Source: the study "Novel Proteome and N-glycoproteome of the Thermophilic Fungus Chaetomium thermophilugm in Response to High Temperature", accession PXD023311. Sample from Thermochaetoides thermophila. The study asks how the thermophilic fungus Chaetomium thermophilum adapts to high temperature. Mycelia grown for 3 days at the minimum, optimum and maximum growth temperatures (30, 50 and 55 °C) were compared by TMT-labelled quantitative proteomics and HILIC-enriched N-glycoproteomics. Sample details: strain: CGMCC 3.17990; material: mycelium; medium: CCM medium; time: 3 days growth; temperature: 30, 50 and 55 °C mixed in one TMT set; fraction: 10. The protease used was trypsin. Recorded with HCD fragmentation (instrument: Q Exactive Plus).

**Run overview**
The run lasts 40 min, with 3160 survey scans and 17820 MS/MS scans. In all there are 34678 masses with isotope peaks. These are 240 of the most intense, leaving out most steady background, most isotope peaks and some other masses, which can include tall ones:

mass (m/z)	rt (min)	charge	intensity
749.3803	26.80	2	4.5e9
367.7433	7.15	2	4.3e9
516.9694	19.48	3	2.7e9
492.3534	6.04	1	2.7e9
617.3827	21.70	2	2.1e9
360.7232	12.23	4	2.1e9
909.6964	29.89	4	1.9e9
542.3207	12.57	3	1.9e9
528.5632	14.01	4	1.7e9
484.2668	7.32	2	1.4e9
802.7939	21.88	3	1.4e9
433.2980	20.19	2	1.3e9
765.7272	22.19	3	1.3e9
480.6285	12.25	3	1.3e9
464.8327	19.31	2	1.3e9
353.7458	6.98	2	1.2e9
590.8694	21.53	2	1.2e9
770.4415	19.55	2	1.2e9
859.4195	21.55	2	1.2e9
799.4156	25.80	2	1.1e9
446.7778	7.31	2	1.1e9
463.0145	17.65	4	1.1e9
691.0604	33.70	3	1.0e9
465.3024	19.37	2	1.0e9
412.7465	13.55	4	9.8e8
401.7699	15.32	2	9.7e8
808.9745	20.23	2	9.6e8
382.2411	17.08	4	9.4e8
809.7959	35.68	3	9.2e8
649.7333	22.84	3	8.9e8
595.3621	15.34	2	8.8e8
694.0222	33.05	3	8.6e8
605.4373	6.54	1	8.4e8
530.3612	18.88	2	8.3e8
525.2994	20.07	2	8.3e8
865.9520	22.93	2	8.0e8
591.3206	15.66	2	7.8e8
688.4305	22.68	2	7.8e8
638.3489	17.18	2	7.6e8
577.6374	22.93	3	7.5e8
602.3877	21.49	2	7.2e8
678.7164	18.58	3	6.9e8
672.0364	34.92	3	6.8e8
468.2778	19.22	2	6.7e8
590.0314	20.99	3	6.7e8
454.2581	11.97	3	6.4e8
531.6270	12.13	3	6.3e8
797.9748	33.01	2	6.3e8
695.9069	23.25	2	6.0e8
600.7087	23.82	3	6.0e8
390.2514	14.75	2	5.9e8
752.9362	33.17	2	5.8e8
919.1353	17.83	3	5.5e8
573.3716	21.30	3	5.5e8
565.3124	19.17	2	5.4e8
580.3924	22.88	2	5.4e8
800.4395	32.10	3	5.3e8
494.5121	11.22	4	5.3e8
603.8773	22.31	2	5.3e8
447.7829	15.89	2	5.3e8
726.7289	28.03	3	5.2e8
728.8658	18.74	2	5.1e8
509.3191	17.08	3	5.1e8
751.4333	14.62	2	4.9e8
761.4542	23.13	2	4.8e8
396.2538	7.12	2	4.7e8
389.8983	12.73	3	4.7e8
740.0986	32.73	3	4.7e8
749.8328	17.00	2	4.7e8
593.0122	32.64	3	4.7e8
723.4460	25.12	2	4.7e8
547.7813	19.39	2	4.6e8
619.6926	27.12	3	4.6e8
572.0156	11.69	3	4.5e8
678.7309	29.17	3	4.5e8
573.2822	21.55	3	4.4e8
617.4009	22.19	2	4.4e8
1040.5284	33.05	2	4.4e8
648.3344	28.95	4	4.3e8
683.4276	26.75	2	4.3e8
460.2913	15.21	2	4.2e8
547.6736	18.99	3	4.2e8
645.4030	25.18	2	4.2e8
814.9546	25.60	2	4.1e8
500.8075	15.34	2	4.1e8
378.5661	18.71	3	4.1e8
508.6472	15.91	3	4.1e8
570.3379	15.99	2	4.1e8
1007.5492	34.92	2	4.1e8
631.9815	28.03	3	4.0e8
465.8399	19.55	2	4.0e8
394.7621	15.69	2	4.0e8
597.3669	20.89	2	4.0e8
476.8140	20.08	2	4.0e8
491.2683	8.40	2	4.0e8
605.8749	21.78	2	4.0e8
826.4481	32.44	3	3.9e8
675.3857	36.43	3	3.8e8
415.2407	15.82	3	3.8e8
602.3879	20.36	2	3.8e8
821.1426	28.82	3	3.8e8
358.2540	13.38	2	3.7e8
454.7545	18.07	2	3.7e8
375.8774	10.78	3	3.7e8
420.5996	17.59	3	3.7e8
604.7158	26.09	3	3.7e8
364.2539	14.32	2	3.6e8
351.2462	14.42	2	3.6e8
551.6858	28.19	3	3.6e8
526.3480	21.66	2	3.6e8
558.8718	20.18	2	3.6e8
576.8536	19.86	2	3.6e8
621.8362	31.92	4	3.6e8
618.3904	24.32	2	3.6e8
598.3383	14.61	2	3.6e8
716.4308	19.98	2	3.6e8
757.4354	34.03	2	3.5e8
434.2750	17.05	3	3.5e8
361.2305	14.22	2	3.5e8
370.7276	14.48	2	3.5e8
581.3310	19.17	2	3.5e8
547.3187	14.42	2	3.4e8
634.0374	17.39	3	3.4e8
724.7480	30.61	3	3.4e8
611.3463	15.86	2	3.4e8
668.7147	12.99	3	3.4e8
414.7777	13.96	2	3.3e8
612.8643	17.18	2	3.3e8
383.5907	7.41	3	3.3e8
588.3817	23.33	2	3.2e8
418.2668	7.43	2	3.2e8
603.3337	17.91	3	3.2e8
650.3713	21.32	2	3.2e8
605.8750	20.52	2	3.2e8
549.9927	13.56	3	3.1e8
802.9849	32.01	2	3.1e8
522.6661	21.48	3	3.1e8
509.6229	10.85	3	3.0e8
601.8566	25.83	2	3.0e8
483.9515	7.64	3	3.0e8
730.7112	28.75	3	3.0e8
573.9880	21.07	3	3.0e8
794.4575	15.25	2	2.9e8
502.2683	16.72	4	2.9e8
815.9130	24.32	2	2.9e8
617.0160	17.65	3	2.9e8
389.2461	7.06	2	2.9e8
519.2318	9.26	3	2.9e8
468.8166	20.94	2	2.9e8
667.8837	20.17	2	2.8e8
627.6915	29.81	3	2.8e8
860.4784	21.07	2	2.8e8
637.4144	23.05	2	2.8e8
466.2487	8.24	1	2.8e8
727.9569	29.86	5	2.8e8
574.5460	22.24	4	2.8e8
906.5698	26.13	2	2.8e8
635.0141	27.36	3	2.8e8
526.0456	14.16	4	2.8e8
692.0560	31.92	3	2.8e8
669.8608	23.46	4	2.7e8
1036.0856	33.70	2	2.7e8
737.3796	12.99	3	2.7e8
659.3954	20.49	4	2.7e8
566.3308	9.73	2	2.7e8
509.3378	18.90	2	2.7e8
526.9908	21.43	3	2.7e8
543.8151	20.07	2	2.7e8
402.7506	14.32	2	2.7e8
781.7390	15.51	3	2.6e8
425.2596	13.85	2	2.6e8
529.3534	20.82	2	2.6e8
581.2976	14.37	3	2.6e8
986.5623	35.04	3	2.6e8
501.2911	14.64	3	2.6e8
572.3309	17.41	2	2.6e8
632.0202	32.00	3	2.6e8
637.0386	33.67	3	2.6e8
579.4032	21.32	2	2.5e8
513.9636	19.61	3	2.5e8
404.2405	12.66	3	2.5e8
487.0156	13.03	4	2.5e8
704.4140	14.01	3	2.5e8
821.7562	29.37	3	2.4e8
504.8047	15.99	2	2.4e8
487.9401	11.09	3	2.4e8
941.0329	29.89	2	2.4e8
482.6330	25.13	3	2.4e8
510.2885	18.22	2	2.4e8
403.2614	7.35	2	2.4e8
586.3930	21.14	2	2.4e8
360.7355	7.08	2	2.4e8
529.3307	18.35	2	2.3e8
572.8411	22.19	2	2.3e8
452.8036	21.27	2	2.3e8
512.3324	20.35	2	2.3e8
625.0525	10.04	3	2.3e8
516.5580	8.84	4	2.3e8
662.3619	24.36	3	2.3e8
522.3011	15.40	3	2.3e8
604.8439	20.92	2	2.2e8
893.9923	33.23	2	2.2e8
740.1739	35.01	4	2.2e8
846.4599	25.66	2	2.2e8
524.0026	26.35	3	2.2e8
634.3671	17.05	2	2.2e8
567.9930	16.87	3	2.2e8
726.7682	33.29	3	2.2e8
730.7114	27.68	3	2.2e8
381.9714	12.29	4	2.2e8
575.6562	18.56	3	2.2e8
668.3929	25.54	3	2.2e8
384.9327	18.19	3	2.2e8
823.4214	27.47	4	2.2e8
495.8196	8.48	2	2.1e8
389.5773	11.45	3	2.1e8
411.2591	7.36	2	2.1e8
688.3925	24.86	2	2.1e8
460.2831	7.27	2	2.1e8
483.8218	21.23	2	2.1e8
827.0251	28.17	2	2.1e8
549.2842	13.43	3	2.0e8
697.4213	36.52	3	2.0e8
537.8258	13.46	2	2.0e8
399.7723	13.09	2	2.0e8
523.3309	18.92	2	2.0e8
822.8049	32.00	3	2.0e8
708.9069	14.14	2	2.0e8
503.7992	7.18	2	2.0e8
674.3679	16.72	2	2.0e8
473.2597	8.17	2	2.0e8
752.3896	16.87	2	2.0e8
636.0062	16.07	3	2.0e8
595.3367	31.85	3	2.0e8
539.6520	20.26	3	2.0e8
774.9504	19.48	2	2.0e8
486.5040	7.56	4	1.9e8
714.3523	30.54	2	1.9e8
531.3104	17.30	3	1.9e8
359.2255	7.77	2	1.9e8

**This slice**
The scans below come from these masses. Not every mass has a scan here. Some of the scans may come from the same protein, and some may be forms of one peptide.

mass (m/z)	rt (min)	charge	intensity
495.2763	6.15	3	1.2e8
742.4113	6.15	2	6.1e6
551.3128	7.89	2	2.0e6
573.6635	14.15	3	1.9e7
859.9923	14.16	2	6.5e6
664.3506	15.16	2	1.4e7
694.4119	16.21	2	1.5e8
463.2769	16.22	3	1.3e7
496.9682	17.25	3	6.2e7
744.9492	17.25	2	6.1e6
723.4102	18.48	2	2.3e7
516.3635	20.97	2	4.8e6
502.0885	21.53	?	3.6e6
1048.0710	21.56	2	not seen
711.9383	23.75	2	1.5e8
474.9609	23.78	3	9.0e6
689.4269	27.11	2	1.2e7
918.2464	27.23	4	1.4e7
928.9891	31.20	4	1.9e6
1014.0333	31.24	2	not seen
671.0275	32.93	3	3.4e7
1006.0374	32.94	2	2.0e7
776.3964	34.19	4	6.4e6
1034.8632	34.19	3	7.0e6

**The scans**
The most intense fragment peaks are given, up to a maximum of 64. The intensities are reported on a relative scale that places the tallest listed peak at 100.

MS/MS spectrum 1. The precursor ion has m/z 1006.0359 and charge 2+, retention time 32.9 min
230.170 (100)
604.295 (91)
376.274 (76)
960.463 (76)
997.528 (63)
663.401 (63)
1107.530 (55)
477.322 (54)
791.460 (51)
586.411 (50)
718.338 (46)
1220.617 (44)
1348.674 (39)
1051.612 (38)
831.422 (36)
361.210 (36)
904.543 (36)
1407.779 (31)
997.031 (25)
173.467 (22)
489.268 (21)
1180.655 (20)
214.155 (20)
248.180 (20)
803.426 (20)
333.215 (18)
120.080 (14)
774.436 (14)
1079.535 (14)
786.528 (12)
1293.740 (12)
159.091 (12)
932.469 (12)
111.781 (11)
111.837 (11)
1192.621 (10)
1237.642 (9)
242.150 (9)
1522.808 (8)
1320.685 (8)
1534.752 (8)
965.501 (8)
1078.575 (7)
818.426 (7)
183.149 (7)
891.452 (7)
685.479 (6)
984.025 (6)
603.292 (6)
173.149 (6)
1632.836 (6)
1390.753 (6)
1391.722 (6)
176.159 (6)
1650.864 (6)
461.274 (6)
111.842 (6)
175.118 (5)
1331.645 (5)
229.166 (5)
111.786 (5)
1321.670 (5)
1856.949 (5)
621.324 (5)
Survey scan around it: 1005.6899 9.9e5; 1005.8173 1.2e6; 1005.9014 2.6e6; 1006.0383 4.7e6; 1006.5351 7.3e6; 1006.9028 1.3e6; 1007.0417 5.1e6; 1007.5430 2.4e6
Sequences that fit:
  [TMT6plex]-MQDNLEFLQWTK[TMT6plex]: 99%
Ion assignments: {"230.170": "tag ion", "604.295": "b3+", "376.274": "y1+", "960.463": "b6+", "997.528": "precursor-NH3++", "663.401": "y3+", "1107.530": "b7+", "477.322": "y2+", "791.460": "y4+", "718.338": "b4+", "1220.617": "b8+", "1348.674": "b9+", "1051.612": "y6+", "831.422": "b5+", "361.210": "b1+", "904.543": "y5+", "1407.779": "y9+", "997.031": "precursor-H2O++", "489.268": "b2+", "1180.655": "y7+", "214.155": "int. LQ-CO", "803.426": "a5+", "333.215": "a1+", "120.080": "imm(F)", "774.436": "y4-NH3+", "1079.535": "a7+", "1293.740": "y8+", "159.091": "imm(W)", "932.469": "a6+", "1192.621": "a8+", "242.150": "int. LQ", "1522.808": "y10+", "1320.685": "a9+", "1534.752": "b10+", "1390.753": "y9-NH3+", "1650.864": "y11+", "461.274": "a2+", "1331.645": "b9-NH3+"}

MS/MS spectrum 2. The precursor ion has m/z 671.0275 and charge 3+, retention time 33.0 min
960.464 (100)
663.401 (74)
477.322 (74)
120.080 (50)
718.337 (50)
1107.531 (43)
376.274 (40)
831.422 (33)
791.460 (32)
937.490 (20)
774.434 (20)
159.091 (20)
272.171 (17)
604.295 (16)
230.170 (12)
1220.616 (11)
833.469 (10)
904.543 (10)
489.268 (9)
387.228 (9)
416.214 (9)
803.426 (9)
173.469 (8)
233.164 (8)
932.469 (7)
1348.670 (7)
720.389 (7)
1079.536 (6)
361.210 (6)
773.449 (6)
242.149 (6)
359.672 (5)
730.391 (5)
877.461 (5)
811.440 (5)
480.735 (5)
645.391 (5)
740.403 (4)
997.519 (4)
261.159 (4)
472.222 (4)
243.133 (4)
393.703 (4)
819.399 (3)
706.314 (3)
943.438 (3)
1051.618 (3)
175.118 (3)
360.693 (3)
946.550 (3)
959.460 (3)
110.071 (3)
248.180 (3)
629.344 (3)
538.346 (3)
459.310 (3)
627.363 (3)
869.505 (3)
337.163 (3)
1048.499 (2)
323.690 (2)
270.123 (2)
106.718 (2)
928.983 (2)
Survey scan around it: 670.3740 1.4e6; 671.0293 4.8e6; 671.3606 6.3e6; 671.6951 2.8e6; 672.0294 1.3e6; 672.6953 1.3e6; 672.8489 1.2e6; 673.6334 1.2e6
The same neutral mass as scan 1, at another charge and at about the same time. Shared peaks include that scan's b8+, b9+, y1+, y2+, y3+, y4+, y5+ and y6+.
Sequences that fit:
  [TMT6plex]-MQDNLEFLQWTK[TMT6plex]: 99%
Ion assignments: {"960.464": "b6+", "663.401": "y3+", "477.322": "y2+", "120.080": "imm(F)", "718.337": "b4+", "1107.531": "b7+", "376.274": "y1+", "831.422": "b5+", "791.460": "y4+", "774.434": "y4-NH3+", "159.091": "imm(W)", "604.295": "b3+", "230.170": "tag ion", "1220.616": "b8+", "904.543": "y5+", "489.268": "b2+", "387.228": "y4-H2O++", "803.426": "a5+", "233.164": "int. FL-CO", "932.469": "a6+", "1348.670": "b9+", "1079.536": "a7+", "361.210": "b1+", "773.449": "y4-H2O+", "242.149": "int. LQ", "645.391": "y3-H2O+", "261.159": "int. FL", "243.133": "int. LE", "943.438": "b6-NH3+", "1051.618": "y6+", "459.310": "y2-H2O+", "323.690": "y3-NH3++"}

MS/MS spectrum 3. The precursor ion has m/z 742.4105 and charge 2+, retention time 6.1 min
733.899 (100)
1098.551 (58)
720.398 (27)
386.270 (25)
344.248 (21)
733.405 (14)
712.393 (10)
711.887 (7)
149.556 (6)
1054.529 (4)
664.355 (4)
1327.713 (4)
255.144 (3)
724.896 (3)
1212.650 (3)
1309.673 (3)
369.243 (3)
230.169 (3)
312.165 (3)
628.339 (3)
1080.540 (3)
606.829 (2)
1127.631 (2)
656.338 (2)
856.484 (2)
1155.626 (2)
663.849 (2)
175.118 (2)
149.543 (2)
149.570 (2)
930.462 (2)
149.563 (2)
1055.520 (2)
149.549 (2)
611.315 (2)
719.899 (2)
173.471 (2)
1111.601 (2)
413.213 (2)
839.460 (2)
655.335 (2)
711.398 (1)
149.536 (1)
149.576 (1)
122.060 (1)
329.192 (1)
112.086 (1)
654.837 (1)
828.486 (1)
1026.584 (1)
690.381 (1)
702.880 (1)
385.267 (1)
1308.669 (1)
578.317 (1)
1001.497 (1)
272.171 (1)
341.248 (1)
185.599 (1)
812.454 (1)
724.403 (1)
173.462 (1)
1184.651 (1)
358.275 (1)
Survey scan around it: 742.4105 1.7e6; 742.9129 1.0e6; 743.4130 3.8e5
Sequences that fit:
  [TMT6plex]-RPAGGSTPTTGPR: 99%
Ion assignments: {"733.899": "precursor-NH3++", "1098.551": "y12+", "386.270": "b1+", "733.405": "precursor-H2O++", "255.144": "y2-NH3+", "1212.650": "b11+", "230.169": "tag ion", "312.165": "y3-NH3+", "628.339": "y6+", "1080.540": "y12-H2O+", "606.829": "b11++", "1127.631": "a10+", "856.484": "b7+", "1155.626": "b10+", "175.118": "y1+", "930.462": "y10+", "611.315": "y6-NH3+", "413.213": "y4-NH3+", "839.460": "b7-NH3+", "329.192": "y3+", "112.086": "imm(R-NH3)", "828.486": "a7+", "578.317": "b10++", "1001.497": "y11+", "272.171": "y2+", "1184.651": "a11+", "358.275": "a1+"}

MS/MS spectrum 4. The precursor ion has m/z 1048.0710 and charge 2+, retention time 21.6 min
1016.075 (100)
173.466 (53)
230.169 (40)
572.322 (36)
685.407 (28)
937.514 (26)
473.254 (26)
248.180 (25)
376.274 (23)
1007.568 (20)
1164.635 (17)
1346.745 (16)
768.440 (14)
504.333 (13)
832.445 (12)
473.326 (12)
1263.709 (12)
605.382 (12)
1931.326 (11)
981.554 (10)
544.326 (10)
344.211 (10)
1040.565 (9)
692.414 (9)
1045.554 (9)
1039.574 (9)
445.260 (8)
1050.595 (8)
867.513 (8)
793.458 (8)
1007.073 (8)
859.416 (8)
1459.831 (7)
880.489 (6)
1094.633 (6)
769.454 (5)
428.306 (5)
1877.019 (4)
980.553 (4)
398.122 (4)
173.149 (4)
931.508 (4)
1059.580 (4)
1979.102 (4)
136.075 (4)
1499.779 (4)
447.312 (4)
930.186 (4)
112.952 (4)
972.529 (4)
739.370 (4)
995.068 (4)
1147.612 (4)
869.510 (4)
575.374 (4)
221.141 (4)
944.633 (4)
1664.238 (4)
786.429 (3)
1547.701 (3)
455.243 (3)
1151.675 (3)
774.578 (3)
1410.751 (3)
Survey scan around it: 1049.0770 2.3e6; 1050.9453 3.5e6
Sequences that fit:
  [TMT6plex]-NEVLM[Oxidation]VNIGSTSTGAK[TMT6plex]: 99%
Ion assignments: {"1016.075": "precursor-CH4SO++", "230.169": "tag ion", "572.322": "b3+", "685.407": "b4+", "937.514": "y8+", "473.254": "b2+", "376.274": "y1+", "1164.635": "y10+", "1346.745": "y12-CH4SO+", "768.440": "b5-CH4SO+", "504.333": "y3+", "832.445": "b5+", "1263.709": "y11+", "605.382": "y4+", "981.554": "b7-CH4SO+", "544.326": "a3+", "344.211": "b1+", "692.414": "y5+", "1045.554": "b7+", "445.260": "a2+", "1050.595": "y9+", "867.513": "b6-CH4SO+", "793.458": "y6+", "1459.831": "y13-CH4SO+", "880.489": "y7+", "1094.633": "b8-CH4SO+", "931.508": "b6+", "447.312": "y2+", "1147.612": "y10-NH3+", "455.243": "b2-H2O+", "1410.751": "y12+"}

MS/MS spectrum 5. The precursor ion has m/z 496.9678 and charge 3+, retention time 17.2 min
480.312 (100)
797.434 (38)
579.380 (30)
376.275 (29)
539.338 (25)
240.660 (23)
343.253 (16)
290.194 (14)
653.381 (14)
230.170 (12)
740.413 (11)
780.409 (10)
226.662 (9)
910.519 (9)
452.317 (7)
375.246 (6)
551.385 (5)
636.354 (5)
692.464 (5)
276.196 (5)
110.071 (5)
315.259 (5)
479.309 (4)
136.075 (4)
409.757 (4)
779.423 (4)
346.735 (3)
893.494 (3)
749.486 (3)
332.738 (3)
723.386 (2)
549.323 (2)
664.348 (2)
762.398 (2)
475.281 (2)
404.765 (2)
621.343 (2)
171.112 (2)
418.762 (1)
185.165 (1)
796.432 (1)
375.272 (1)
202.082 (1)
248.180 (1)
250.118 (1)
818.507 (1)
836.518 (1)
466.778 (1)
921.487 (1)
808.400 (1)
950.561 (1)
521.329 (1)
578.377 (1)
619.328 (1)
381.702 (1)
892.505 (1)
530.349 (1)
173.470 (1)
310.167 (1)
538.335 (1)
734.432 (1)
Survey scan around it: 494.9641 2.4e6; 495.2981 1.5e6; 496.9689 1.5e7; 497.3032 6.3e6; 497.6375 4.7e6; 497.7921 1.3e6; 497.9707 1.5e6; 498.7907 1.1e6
Sequences that fit:
  [TMT6plex]-IHVLGSNYK[TMT6plex]: 99%
Ion assignments: {"480.312": "b2+", "797.434": "y5+", "579.380": "b3+", "376.275": "y1+", "539.338": "y2+", "240.660": "b2++", "343.253": "b1+", "290.194": "b3++", "653.381": "y3+", "230.170": "tag ion", "740.413": "y4+", "780.409": "y5-NH3+", "910.519": "y6+", "452.317": "a2+", "375.246": "b5++", "551.385": "a3+", "636.354": "y3-NH3+", "692.464": "b4+", "110.071": "imm(H)", "315.259": "a1+", "136.075": "imm(Y)", "409.757": "b6-H2O++", "779.423": "y5-H2O+", "346.735": "b4++", "893.494": "y6-NH3+", "749.486": "b5+", "723.386": "y4-NH3+", "171.112": "int. LG", "418.762": "b6++", "202.082": "int. SN", "818.507": "b6-H2O+", "836.518": "b6+", "466.778": "b7-H2O++", "950.561": "b7+", "521.329": "y2-H2O+", "892.505": "y6-H2O+"}

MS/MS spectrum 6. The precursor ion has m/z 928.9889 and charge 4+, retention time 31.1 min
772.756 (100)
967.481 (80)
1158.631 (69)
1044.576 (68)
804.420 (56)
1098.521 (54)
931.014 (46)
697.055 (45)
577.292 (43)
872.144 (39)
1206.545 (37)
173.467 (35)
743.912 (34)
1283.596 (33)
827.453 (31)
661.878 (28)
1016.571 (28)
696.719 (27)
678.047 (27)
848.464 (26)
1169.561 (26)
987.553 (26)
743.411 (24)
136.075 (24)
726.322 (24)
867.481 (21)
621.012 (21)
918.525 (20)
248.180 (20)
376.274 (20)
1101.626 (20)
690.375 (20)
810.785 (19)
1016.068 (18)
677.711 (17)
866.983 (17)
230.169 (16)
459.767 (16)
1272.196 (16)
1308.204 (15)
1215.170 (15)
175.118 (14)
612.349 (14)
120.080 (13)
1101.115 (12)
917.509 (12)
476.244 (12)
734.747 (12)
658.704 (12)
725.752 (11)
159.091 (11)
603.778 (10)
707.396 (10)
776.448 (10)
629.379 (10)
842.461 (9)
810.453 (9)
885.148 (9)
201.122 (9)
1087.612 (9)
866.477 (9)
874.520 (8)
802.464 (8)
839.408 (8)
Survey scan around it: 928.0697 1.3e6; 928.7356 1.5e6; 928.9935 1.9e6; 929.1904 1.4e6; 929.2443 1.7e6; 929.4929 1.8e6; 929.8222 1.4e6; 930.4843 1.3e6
Sequences that fit:
  [TMT6plex]-TDK[TMT6plex]DGRPVYIEQLGGIDLNAMYNITTAER via the M+1 peak: 99%
Ion assignments: {"772.756": "b17+++", "967.481": "y8+", "1158.631": "b17++", "1044.576": "b15++", "804.420": "y7+", "1098.521": "y9+", "931.014": "b12++", "697.055": "b15+++ 13C", "577.292": "y5+", "872.144": "b20+++", "1283.596": "y11+", "1016.571": "b14++ 13C", "696.719": "b15+++", "678.047": "b14+++ 13C", "848.464": "b19+++", "1169.561": "y10+", "987.553": "b13++", "136.075": "imm(Y)", "867.481": "b11++ 13C", "621.012": "b12+++", "918.525": "b4+", "1101.626": "b16++ 13C", "690.375": "y6+", "810.785": "b18+++ 13C", "1016.068": "b14++", "677.711": "b14+++", "866.983": "b11++", "230.169": "tag ion", "459.767": "b4++", "1272.196": "b19++", "1215.170": "b18++", "175.118": "y1+", "1101.115": "b16++", "476.244": "y4+", "658.704": "b13+++", "810.453": "b18+++", "802.464": "b10++"}

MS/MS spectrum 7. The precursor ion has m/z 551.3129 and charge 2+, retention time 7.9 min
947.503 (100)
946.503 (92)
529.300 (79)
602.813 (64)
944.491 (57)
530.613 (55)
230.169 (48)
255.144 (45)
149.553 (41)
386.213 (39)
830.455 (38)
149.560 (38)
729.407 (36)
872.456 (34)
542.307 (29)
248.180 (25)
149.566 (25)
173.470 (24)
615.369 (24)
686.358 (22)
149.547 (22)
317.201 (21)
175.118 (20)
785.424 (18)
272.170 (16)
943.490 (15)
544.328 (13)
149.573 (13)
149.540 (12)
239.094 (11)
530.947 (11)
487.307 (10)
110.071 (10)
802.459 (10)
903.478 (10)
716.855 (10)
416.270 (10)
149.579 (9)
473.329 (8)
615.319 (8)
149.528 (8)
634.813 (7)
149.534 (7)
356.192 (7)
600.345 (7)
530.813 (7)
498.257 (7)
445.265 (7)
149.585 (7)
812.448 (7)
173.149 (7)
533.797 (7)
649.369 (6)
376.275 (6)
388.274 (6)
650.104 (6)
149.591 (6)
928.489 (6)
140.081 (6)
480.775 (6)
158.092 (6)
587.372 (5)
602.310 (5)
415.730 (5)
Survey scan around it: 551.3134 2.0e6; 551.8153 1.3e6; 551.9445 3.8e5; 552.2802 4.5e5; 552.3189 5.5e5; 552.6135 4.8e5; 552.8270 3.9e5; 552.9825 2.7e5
Sequences that fit:
  [TMT6plex]-SVAGANTPR: 99%
Ion assignments: {"230.169": "tag ion", "255.144": "y2-NH3+", "830.455": "b7+", "729.407": "b6+", "542.307": "precursor-H2O++", "615.369": "b5+", "686.358": "y7+", "317.201": "b1+", "175.118": "y1+", "785.424": "y8+", "272.170": "y2+", "544.328": "b4+", "487.307": "b3+", "802.459": "a7+", "416.270": "b2+", "615.319": "y6+", "356.192": "y3-NH3+", "812.448": "b7-H2O+", "388.274": "a2+", "158.092": "y1-NH3+", "587.372": "a5+"}

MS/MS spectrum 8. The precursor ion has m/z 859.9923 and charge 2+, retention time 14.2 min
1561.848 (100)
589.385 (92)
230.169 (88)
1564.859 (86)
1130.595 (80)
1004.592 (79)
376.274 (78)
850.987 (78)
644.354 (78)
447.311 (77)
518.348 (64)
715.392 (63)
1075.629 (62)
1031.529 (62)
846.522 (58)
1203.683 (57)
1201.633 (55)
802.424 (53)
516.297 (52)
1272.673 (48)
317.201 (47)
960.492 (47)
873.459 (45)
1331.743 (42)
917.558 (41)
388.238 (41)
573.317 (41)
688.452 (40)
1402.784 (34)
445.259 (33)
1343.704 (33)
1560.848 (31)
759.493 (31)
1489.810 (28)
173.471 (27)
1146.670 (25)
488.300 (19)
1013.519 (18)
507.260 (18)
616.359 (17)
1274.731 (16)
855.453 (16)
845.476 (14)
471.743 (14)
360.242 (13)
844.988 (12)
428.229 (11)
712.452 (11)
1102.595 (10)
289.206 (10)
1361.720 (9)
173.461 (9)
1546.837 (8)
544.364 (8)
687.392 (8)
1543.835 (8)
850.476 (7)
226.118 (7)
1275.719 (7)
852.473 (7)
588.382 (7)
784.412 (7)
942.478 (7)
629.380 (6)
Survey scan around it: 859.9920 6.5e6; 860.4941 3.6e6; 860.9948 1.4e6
Sequences that fit:
  [TMT6plex]-SAGAGAASASAVAAAK[TMT6plex]: 99%
Ion assignments: {"589.385": "y4+", "230.169": "tag ion", "1130.595": "b12+", "1004.592": "y9+", "376.274": "y1+", "850.987": "precursor-H2O++", "644.354": "b6+", "447.311": "y2+", "518.348": "y3+", "715.392": "b7+", "1075.629": "y10+", "1031.529": "b11+", "846.522": "y7+", "1203.683": "y12+", "1201.633": "b13+", "802.424": "b8+", "516.297": "b4+", "1272.673": "b14+", "317.201": "b1+", "960.492": "b10+", "873.459": "b9+", "1331.743": "y14+", "917.558": "y8+", "388.238": "b2+", "573.317": "b5+", "688.452": "y5+", "1402.784": "y15+", "445.259": "b3+", "1343.704": "b15+", "759.493": "y6+", "1146.670": "y11+", "488.300": "a4+", "1013.519": "b11-H2O+", "616.359": "a6+", "1274.731": "y13+", "855.453": "b9-H2O+", "360.242": "a2+", "1102.595": "a12+", "289.206": "a1+", "687.392": "a7+", "784.412": "b8-H2O+", "942.478": "b10-H2O+"}

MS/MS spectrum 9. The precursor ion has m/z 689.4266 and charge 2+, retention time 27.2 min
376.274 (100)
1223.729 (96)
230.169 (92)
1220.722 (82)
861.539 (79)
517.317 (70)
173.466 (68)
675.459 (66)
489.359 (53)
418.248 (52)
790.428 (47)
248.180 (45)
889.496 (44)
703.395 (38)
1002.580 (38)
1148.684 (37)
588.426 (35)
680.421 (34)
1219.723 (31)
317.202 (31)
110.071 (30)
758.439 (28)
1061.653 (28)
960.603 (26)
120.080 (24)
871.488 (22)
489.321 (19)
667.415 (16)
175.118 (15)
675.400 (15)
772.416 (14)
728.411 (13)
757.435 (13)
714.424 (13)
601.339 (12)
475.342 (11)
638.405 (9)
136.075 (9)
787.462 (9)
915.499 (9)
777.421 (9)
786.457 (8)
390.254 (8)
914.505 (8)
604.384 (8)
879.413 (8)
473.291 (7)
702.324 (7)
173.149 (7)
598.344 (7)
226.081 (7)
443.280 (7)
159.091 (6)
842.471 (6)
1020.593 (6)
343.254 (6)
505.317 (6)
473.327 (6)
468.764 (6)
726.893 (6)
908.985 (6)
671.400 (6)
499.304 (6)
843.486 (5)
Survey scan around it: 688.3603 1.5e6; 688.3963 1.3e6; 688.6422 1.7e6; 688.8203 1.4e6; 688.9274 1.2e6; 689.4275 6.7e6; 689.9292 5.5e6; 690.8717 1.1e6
Sequences that fit:
  [TMT6plex]-STVWSVIK[TMT6plex]: 99%
Ion assignments: {"376.274": "y1+", "230.169": "tag ion", "861.539": "y5+", "517.317": "b3+", "675.459": "y4+", "489.359": "y2+", "418.248": "b2+", "790.428": "b5+", "889.496": "b6+", "703.395": "b4+", "1002.580": "b7+", "588.426": "y3+", "680.421": "precursor-H2O++", "317.202": "b1+", "1061.653": "y7+", "960.603": "y6+", "871.488": "b6-H2O+", "489.321": "a3+", "675.400": "a4+", "772.416": "b5-H2O+", "390.254": "a2+", "159.091": "imm(W)", "499.304": "b3-H2O+"}

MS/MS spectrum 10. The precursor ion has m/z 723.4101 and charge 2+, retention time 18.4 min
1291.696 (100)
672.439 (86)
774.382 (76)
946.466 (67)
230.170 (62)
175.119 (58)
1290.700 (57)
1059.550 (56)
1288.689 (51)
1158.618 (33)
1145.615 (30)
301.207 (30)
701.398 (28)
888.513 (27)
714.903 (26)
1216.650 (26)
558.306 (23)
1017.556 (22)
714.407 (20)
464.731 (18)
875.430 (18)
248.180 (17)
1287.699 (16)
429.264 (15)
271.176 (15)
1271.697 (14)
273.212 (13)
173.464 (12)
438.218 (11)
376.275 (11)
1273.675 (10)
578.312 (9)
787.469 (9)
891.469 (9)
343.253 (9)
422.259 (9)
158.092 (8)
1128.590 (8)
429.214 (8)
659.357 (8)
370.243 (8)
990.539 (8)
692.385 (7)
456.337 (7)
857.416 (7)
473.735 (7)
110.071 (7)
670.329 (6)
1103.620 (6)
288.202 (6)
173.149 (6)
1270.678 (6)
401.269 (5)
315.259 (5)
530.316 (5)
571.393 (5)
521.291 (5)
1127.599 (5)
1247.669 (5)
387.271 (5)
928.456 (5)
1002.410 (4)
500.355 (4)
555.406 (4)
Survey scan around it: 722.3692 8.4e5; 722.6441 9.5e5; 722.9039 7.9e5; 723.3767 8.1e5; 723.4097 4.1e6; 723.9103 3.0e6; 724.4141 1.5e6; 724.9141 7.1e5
Sequences that fit:
  [TMT6plex]-AQETDTALVLR: 99%
Ion assignments: {"672.439": "y6+", "774.382": "b5+", "946.466": "b7+", "230.170": "tag ion", "175.119": "y1+", "1059.550": "b8+", "1158.618": "b9+", "1145.615": "y10+", "301.207": "b1+", "888.513": "y8+", "714.903": "precursor-NH3++", "558.306": "b3+", "1017.556": "y9+", "714.407": "precursor-H2O++", "875.430": "b6+", "429.264": "b2+", "271.176": "y2-NH3+", "1271.697": "b10+", "273.212": "a1+", "787.469": "y7+", "158.092": "y1-NH3+", "1128.590": "y10-NH3+", "659.357": "b4+", "370.243": "y3-NH3+", "857.416": "b6-H2O+", "288.202": "y2+", "401.269": "a2+", "530.316": "a3+", "571.393": "y5+", "1127.599": "y10-H2O+", "387.271": "y3+", "928.456": "b7-H2O+", "500.355": "y4+"}

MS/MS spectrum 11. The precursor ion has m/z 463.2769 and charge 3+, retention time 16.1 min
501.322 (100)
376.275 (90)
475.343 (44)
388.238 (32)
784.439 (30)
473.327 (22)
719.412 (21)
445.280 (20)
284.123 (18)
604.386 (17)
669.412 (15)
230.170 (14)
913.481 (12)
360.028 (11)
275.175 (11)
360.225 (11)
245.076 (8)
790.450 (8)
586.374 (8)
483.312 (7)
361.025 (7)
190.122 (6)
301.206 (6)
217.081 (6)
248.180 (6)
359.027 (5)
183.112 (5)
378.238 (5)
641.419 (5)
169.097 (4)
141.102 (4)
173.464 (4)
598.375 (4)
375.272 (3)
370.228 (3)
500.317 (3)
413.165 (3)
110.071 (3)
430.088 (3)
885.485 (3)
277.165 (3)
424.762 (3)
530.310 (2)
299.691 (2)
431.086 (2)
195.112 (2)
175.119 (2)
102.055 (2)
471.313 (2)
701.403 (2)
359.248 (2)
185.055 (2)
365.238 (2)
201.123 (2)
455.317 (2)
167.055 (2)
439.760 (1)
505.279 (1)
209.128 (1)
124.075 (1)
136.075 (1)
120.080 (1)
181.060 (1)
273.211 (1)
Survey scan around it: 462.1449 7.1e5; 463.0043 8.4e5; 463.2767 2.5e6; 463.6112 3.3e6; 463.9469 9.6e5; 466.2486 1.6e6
Sequences that fit:
  [TMT6plex]-ASLPADEVK[TMT6plex]: 99%
Ion assignments: {"501.322": "b3+", "376.275": "y1+", "475.343": "y2+", "388.238": "b2+", "784.439": "b6+", "473.327": "a3+", "719.412": "y4+", "284.123": "int. PAD", "604.386": "y3+", "669.412": "b5+", "230.170": "tag ion", "913.481": "b7+", "245.076": "int. DE", "790.450": "y5+", "586.374": "y3-H2O+", "483.312": "b3-H2O+", "301.206": "b1+", "217.081": "int. DE-CO", "183.112": "int. SL-H2O", "641.419": "a5+", "169.097": "int. PA", "141.102": "int. PA-CO", "598.375": "b4+", "370.228": "b2-H2O+", "413.165": "int. PADE", "885.485": "a7+", "102.055": "imm(E)", "701.403": "y4-H2O+", "359.248": "y1-NH3+", "201.123": "int. SL", "273.211": "a1+"}

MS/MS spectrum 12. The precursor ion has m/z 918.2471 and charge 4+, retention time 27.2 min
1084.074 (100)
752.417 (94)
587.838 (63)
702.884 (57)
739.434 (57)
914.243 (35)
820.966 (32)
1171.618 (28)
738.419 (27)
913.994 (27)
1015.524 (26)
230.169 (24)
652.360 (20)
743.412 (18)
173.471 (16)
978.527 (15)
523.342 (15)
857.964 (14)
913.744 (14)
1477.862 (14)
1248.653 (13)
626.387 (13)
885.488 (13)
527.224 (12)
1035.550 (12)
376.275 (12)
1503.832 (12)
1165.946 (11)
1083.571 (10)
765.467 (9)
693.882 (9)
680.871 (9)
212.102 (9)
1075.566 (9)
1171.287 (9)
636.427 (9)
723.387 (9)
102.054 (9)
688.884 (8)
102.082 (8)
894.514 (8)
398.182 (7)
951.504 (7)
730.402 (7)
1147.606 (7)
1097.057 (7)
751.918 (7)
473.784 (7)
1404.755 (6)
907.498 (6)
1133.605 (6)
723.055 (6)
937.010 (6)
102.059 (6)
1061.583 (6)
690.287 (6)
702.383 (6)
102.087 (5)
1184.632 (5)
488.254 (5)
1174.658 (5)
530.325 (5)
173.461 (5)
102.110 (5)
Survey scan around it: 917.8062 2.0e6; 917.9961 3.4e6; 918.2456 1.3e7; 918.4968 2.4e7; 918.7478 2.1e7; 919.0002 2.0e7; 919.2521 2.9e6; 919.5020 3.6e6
Sequences that fit:
  [TMT6plex]-EETK[TMT6plex]LDETVPNWEYPEK[TMT6plex]EEIFK[TMT6plex]: 99%
Ion assignments: {"1084.074": "y13++", "752.417": "b9++", "587.838": "b6++", "702.884": "b8++", "739.434": "y8++", "914.243": "precursor-NH3++++ 13C", "820.966": "y9++", "913.994": "precursor-NH3++++", "1015.524": "b13++", "230.169": "tag ion", "652.360": "b7++", "743.412": "b9-H2O++", "978.527": "y11++", "523.342": "y2+", "857.964": "b11++", "913.744": "precursor-H2O++++", "1477.862": "y8+", "1248.653": "y16++", "626.387": "y6++", "885.488": "y10++", "527.224": "int. PNWE", "1035.550": "y12++", "376.275": "y1+", "1503.832": "b9+", "765.467": "y4+", "693.882": "b8-H2O++", "212.102": "int. PN", "1075.566": "y13-NH3++", "636.427": "y3+", "723.387": "y13+++ 13C", "102.054": "imm(E)", "894.514": "y5+", "398.182": "int. PNW", "1097.057": "b14++", "473.784": "b4++", "1404.755": "b8+", "1133.605": "y14++", "723.055": "y13+++", "1061.583": "y20+++", "690.287": "int. PNWEY", "488.254": "b2+", "1174.658": "b6+", "530.325": "b5++"}

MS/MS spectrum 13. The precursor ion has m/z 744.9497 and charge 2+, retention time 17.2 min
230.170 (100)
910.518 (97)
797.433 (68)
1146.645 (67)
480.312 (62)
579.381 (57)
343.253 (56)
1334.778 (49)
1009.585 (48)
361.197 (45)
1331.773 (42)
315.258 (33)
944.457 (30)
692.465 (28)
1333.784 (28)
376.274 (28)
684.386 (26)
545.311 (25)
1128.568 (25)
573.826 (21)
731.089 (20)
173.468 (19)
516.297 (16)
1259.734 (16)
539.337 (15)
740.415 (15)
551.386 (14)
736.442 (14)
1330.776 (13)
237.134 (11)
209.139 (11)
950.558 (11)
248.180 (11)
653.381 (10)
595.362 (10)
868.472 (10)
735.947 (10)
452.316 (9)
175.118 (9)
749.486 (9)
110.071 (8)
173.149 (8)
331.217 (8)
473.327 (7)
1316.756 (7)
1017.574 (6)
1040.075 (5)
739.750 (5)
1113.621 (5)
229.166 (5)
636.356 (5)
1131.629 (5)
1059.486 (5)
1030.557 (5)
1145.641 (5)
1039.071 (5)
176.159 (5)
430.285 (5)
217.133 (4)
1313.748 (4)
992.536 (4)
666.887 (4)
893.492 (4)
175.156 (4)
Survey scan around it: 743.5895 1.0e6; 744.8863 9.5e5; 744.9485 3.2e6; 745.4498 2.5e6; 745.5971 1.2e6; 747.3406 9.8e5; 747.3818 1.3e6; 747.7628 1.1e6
The same neutral mass as scan 5, at another charge and at about the same time. Shared peaks include that scan's b5+, b7+, y1+, y2+, y3+, y4+, y5+ and y6+.
Sequences that fit:
  [TMT6plex]-IHVLGSNYK[TMT6plex]: 99%
Ion assignments: {"230.170": "tag ion", "910.518": "y6+", "797.433": "y5+", "1146.645": "y8+", "480.312": "b2+", "579.381": "b3+", "343.253": "b1+", "1009.585": "y7+", "315.258": "a1+", "692.465": "b4+", "376.274": "y1+", "573.826": "y8++", "539.337": "y2+", "740.415": "y4+", "551.386": "a3+", "736.442": "precursor-NH3++", "237.134": "int. HV", "209.139": "int. HV-CO", "950.558": "b7+", "653.381": "y3+", "735.947": "precursor-H2O++", "452.316": "a2+", "749.486": "b5+", "110.071": "imm(H)", "1113.621": "b8+", "636.356": "y3-NH3+", "893.492": "y6-NH3+"}

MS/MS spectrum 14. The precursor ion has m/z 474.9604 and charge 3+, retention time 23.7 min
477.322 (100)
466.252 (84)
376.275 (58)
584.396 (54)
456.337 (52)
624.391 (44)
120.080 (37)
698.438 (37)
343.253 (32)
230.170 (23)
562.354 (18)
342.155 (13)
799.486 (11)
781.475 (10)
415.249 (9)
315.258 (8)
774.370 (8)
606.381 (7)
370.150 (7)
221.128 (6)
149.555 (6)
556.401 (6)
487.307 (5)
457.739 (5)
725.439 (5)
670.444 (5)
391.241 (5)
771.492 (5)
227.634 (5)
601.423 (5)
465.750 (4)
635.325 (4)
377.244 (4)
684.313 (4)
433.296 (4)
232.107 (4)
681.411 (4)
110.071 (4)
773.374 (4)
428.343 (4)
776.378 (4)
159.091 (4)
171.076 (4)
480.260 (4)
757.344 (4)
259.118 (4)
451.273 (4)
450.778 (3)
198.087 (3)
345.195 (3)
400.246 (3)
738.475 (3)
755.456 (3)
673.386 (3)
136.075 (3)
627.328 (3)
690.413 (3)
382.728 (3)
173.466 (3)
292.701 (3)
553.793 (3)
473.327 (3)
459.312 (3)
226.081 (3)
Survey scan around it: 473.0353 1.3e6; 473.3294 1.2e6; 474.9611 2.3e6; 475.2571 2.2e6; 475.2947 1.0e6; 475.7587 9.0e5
Sequences that fit:
  [TMT6plex]-ILQNTFTK[TMT6plex]: 99%
Ion assignments: {"477.322": "y2+", "376.275": "y1+", "584.396": "b3+", "456.337": "b2+", "624.391": "y3+", "120.080": "imm(F)", "698.438": "b4+", "343.253": "b1+", "230.170": "tag ion", "799.486": "b5+", "781.475": "b5-H2O+", "315.258": "a1+", "606.381": "y3-H2O+", "556.401": "a3+", "725.439": "y4+", "670.444": "a4+", "771.492": "a5+", "681.411": "b4-NH3+", "428.343": "a2+", "459.312": "y2-H2O+"}

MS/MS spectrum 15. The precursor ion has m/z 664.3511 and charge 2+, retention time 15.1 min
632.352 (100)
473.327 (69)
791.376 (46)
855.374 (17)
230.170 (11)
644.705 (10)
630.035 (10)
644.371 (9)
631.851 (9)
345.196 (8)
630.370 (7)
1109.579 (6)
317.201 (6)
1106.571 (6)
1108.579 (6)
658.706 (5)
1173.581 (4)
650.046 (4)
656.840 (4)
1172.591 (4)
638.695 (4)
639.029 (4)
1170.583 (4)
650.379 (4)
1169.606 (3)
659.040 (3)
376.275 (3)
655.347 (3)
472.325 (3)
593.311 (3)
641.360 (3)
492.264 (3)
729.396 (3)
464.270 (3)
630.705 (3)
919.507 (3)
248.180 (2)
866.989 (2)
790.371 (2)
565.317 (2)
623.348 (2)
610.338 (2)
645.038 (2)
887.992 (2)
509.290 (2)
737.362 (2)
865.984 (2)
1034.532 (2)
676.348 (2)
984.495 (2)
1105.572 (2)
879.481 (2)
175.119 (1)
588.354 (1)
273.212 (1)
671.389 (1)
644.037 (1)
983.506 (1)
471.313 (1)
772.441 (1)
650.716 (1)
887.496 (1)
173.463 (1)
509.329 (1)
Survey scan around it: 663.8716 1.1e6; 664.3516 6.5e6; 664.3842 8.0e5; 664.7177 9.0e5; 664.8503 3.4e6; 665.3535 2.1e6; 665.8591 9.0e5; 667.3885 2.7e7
Sequences that fit:
  [TMT6plex]-DFTM[Oxidation]DPK[TMT6plex]: 99%
Ion assignments: {"632.352": "precursor-CH4SO++", "473.327": "y2+", "791.376": "b5-CH4SO+", "855.374": "b5+", "230.170": "tag ion", "345.196": "b1+", "317.201": "a1+", "376.275": "y1+", "655.347": "precursor-H2O++", "593.311": "b3+", "492.264": "b2+", "464.270": "a2+", "919.507": "y6-CH4SO+", "565.317": "a3+", "676.348": "b4-CH4SO+", "588.354": "y3+", "671.389": "y4-CH4SO+", "983.506": "y6+", "772.441": "y5-CH4SO+"}

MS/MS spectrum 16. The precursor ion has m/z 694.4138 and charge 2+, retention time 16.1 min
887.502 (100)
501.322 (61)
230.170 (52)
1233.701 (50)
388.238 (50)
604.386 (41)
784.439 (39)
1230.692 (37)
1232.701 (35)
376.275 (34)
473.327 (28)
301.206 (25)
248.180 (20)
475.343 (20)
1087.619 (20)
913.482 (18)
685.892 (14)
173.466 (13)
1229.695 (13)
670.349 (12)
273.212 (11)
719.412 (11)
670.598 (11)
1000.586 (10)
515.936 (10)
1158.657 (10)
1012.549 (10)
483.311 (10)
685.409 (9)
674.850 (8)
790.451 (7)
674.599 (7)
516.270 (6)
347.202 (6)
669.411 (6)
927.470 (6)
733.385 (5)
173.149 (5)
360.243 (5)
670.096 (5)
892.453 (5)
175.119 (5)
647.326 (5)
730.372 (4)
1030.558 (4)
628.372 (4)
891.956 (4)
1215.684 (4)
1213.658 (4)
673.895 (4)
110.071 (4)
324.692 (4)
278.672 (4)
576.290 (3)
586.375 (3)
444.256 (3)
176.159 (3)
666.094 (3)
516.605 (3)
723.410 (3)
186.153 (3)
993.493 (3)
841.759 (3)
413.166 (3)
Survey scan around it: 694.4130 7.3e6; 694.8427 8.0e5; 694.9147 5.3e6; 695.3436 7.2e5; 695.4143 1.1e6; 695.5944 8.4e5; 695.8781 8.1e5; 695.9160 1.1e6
Same neutral mass as scan 11, in a different charge state and at about the same time. Recurring here: scan 11's b5+, b6+, b7+, y1+, y2+, y3+, y4+ and y5+.
Sequences that fit:
  [TMT6plex]-ASLPADEVK[TMT6plex]: 99%
Ion assignments: {"887.502": "y6+", "501.322": "b3+", "230.170": "tag ion", "388.238": "b2+", "604.386": "y3+", "784.439": "b6+", "376.275": "y1+", "473.327": "a3+", "301.206": "b1+", "475.343": "y2+", "1087.619": "y8+", "913.482": "b7+", "685.892": "precursor-NH3++", "273.212": "a1+", "719.412": "y4+", "1000.586": "y7+", "1012.549": "b8+", "483.311": "b3-H2O+", "685.409": "precursor-H2O++", "790.451": "y5+", "669.411": "b5+", "360.243": "a2+", "586.375": "y3-H2O+", "444.256": "y6++", "413.166": "int. PADE"}

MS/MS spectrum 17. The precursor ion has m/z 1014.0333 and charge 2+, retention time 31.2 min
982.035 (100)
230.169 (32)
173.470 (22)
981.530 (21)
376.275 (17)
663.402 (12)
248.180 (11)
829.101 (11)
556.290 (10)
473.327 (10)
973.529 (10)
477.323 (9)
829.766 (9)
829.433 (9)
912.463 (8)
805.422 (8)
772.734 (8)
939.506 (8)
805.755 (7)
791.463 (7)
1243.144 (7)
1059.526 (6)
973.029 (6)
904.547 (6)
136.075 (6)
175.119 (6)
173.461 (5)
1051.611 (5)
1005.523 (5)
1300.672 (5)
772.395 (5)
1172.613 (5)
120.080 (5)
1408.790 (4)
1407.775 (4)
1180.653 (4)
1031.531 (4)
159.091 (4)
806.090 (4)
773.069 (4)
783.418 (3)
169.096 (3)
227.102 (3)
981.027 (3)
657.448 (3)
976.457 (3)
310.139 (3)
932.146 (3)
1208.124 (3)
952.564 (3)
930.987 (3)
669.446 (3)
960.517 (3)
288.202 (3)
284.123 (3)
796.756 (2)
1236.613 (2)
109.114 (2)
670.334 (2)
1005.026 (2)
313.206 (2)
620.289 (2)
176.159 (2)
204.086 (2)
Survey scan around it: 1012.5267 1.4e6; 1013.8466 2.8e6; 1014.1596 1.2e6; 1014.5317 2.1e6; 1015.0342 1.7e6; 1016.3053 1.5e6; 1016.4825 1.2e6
Relative to scan 2, this peptide measures about 15.99 Da heavier. Shared peaks include that scan's y1+, y2+, y3+, y4+, y5+ and y6+. Moved by the same mass: scan 2's b3+ to 620.289, b6+ to 976.457, b8+ to 1236.613.
Sequences that fit:
  [TMT6plex]-M[Oxidation]QDNLEFLQWTK[TMT6plex]: 99%
Ion assignments: {"982.035": "precursor-CH4SO++", "230.169": "tag ion", "376.275": "y1+", "663.402": "y3+", "556.290": "b3-CH4SO+", "477.323": "y2+", "912.463": "b6-CH4SO+", "791.463": "y4+", "1059.526": "b7-CH4SO+", "904.547": "y5+", "1051.611": "y6+", "1005.523": "precursor-NH3++", "1300.672": "b9-CH4SO+", "1172.613": "b8-CH4SO+", "120.080": "imm(F)", "1408.790": "y9+ 13C", "1407.775": "y9+", "1180.653": "y7+", "159.091": "imm(W)", "783.418": "b5-CH4SO+", "976.457": "b6+", "1236.613": "b8+", "670.334": "b4-CH4SO+", "1005.026": "precursor-H2O++", "620.289": "b3+"}

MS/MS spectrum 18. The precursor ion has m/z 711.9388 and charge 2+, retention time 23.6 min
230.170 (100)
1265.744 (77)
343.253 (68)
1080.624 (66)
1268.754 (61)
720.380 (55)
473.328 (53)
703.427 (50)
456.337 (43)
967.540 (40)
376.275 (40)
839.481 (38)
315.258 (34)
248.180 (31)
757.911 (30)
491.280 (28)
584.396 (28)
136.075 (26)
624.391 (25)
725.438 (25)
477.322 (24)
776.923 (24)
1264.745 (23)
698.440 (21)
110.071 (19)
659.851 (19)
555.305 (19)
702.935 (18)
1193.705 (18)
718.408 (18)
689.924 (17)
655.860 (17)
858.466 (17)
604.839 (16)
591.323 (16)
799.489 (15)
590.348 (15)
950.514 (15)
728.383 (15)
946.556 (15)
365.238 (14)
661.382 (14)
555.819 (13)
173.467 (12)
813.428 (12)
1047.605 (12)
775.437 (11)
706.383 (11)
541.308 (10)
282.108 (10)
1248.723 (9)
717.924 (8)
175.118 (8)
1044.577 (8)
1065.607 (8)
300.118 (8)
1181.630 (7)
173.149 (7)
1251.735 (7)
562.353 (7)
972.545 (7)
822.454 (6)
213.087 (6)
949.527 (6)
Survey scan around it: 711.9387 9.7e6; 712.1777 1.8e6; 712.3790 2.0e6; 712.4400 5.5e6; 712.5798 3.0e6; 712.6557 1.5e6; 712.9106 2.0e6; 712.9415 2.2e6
Same neutral mass as scan 14, at another charge and at about the same time. Recurring here: scan 14's b2+, b3+, b4+, b5+, y1+, y2+, y3+ and y4+.
Sequences that fit:
  [TMT6plex]-ILQNTFTK[TMT6plex]: 99%
Ion assignments: {"230.170": "tag ion", "343.253": "b1+", "1080.624": "y7+", "703.427": "precursor-NH3++", "456.337": "b2+", "967.540": "y6+", "376.275": "y1+", "839.481": "y5+", "315.258": "a1+", "584.396": "b3+", "624.391": "y3+", "725.438": "y4+", "477.322": "y2+", "698.440": "b4+", "702.935": "precursor-H2O++", "799.489": "b5+", "950.514": "y6-NH3+", "946.556": "b6+", "1047.605": "b7+", "822.454": "y5-NH3+", "949.527": "y6-H2O+"}

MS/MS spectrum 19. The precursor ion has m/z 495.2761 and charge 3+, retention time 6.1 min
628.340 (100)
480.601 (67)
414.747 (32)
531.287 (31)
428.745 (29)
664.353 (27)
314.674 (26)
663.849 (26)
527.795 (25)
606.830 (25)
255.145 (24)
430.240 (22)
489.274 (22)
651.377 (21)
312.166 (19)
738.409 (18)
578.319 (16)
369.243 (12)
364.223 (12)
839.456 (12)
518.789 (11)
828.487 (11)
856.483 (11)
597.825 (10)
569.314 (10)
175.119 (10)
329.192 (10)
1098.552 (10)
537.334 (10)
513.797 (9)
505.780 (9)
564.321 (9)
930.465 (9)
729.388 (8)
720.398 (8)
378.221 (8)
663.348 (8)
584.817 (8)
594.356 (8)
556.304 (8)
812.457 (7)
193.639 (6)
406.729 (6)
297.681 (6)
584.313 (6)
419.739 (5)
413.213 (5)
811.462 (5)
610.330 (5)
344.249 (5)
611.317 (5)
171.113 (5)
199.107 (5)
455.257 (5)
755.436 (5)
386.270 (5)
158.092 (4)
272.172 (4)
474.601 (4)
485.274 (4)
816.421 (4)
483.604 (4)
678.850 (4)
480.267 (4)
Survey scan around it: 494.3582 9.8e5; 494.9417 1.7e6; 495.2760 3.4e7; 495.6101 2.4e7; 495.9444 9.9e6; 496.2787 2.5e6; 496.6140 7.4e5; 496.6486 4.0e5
The same neutral mass as scan 3, at another charge and at about the same time. The peaks in common include scan 3's b10++, b11++, y1+, y2+, y3+, y6+, y10+ and y12+.
Sequences that fit:
  [TMT6plex]-RPAGGSTPTTGPR: 99%
Ion assignments: {"628.340": "y6+", "531.287": "y5+", "428.745": "b7++", "314.674": "y6++", "527.795": "b9++", "606.830": "b11++", "255.145": "y2-NH3+", "430.240": "y4+", "489.274": "precursor-H2O+++", "651.377": "b5-NH3+", "312.166": "y3-NH3+", "738.409": "b6-NH3+", "578.319": "b10++", "839.456": "b7-NH3+", "518.789": "b9-H2O++", "828.487": "a7+", "856.483": "b7+", "597.825": "b11-H2O++", "569.314": "b10-H2O++", "175.119": "y1+", "329.192": "y3+", "1098.552": "y12+", "537.334": "b3-NH3+", "930.465": "y10+", "729.388": "y7+", "378.221": "b6++", "594.356": "b4-NH3+", "193.639": "b1++", "297.681": "b4-NH3++", "419.739": "b7-H2O++", "413.213": "y4-NH3+", "610.330": "y6-H2O+", "611.317": "y6-NH3+", "171.113": "int. TP-CO", "199.107": "int. TP", "755.436": "b6+", "386.270": "b1+", "158.092": "y1-NH3+", "272.172": "y2+", "816.421": "y8+"}

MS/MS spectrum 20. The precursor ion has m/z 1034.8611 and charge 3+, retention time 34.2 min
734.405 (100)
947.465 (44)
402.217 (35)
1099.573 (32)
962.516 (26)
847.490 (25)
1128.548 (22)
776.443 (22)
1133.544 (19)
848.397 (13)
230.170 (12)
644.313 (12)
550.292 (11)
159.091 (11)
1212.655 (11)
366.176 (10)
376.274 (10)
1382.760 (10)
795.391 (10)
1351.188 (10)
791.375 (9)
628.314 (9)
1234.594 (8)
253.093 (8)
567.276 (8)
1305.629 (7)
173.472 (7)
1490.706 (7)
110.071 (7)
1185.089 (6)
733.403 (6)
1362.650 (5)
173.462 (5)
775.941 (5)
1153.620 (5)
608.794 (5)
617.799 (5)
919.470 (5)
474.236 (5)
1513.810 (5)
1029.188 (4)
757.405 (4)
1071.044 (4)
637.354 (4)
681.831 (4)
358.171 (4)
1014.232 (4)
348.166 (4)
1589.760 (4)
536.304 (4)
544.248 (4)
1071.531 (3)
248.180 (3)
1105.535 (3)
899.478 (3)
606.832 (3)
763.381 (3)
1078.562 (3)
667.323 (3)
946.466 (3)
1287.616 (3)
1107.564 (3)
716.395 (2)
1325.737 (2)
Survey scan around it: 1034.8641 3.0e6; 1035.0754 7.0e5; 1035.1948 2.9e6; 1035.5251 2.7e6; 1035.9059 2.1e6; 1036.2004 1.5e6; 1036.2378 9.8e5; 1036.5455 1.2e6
Sequences that fit:
  [TMT6plex]-GDPEYGVWTAGQVMGLIHDIPTC[Carbamidomethyl]K[TMT6plex]: 99%
Ion assignments: {"734.405": "y4+", "947.465": "b7+", "402.217": "b2+", "1099.573": "y7+", "962.516": "y6+", "847.490": "y5+", "1128.548": "b19++", "1133.544": "b8+", "848.397": "b6+", "230.170": "tag ion", "550.292": "y7++", "159.091": "imm(W)", "1212.655": "y8+", "366.176": "int. IHD", "376.274": "y1+", "1382.760": "y10+", "1351.188": "y22++", "791.375": "b5+", "628.314": "b4+", "1234.594": "b9+", "253.093": "int. HD", "1305.629": "b10+", "1490.706": "b12+", "110.071": "imm(H)", "1185.089": "b20++", "1362.650": "b11+", "919.470": "a7+", "1513.810": "y11+", "1029.188": "precursor-NH3+++", "757.405": "y11++", "1071.044": "b18++", "637.354": "y3+", "358.171": "int. TAGQ", "536.304": "y2+", "899.478": "y14++", "606.832": "y8++", "763.381": "a5+", "1078.562": "y17++", "1287.616": "b10-H2O+", "716.395": "y4-H2O+", "1325.737": "y9+"}

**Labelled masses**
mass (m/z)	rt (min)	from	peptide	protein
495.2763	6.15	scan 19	[TMT6plex]-RPAGGSTPTTGPR	Putative microtubule binding protein (G0S410)
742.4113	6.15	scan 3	[TMT6plex]-RPAGGSTPTTGPR	Putative microtubule binding protein (G0S410)
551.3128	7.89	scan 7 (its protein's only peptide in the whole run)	[TMT6plex]-SVAGANTPR	Peroxin 26 (G0S5L2) (rests on one peptide)
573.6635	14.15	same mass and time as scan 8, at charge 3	[TMT6plex]-SAGAGAASASAVAAAK[TMT6plex]	Putative microtubule binding protein (G0S410)
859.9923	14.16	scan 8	[TMT6plex]-SAGAGAASASAVAAAK[TMT6plex]	Putative microtubule binding protein (G0S410)
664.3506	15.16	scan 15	[TMT6plex]-DFTM[Oxidation]DPK[TMT6plex]	Eukaryotic translation initiation factor 2 subunit gamma (G0SBQ1)
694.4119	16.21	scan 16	[TMT6plex]-ASLPADEVK[TMT6plex]	CRAL-TRIO domain-containing protein (G0S286)
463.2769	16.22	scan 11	[TMT6plex]-ASLPADEVK[TMT6plex]	CRAL-TRIO domain-containing protein (G0S286)
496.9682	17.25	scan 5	[TMT6plex]-IHVLGSNYK[TMT6plex]	CRAL-TRIO domain-containing protein (G0S286)
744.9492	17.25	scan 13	[TMT6plex]-IHVLGSNYK[TMT6plex]	CRAL-TRIO domain-containing protein (G0S286)
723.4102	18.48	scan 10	[TMT6plex]-AQETDTALVLR	Uncharacterized protein (G0SAI5)
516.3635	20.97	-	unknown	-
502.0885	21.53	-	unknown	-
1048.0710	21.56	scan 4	[TMT6plex]-NEVLM[Oxidation]VNIGSTSTGAK[TMT6plex]	Eukaryotic translation initiation factor 2 subunit gamma (G0SBQ1)
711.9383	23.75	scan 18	[TMT6plex]-ILQNTFTK[TMT6plex]	Putative microtubule binding protein (G0S410)
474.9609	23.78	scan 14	[TMT6plex]-ILQNTFTK[TMT6plex]	Putative microtubule binding protein (G0S410)
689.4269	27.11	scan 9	[TMT6plex]-STVWSVIK[TMT6plex]	CRAL-TRIO domain-containing protein (G0S286)
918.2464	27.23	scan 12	[TMT6plex]-EETK[TMT6plex]LDETVPNWEYPEK[TMT6plex]EEIFK[TMT6plex]	CRAL-TRIO domain-containing protein (G0S286)
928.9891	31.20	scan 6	[TMT6plex]-TDK[TMT6plex]DGRPVYIEQLGGIDLNAMYNITTAER via the M+1 peak	CRAL-TRIO domain-containing protein (G0S286)
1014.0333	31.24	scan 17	[TMT6plex]-M[Oxidation]QDNLEFLQWTK[TMT6plex]	Putative microtubule binding protein (G0S410)
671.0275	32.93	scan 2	[TMT6plex]-MQDNLEFLQWTK[TMT6plex]	Putative microtubule binding protein (G0S410)
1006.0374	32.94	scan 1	[TMT6plex]-MQDNLEFLQWTK[TMT6plex]	Putative microtubule binding protein (G0S410)
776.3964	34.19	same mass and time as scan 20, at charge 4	[TMT6plex]-GDPEYGVWTAGQVMGLIHDIPTC[Carbamidomethyl]K[TMT6plex]	Uncharacterized protein (G0SAI5)
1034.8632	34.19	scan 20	[TMT6plex]-GDPEYGVWTAGQVMGLIHDIPTC[Carbamidomethyl]K[TMT6plex]	Uncharacterized protein (G0SAI5)

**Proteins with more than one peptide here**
- Scans 1, 2, 3, 8, 14, 17, 18 and 19: 4 peptides of Putative microtubule binding protein (CTHT_0022150, G0S410, Chaetomium thermophilum). These scans cover residues 64-71, 88-99, 140-152 and 158-173 of its 255 residues.
- Scans 4 and 15: 2 peptides of Eukaryotic translation initiation factor 2 subunit gamma (CTHT_0054370, G0SBQ1, Chaetomium thermophilum). These scans cover residues 294-300 and 445-460 of its 513 residues.
- Scans 5, 6, 9, 11, 12, 13 and 16: 5 peptides of CRAL-TRIO domain-containing protein (CTHT_0016350, G0S286, Chaetomium thermophilum). These scans cover residues 90-111, 120-148, 228-235, 246-254 and 309-317 of its 341 residues.
- Scans 10 and 20: 2 peptides of Uncharacterized protein (CTHT_0042410, G0SAI5, Chaetomium thermophilum). These scans cover residues 193-203 and 251-274 of its 301 residues.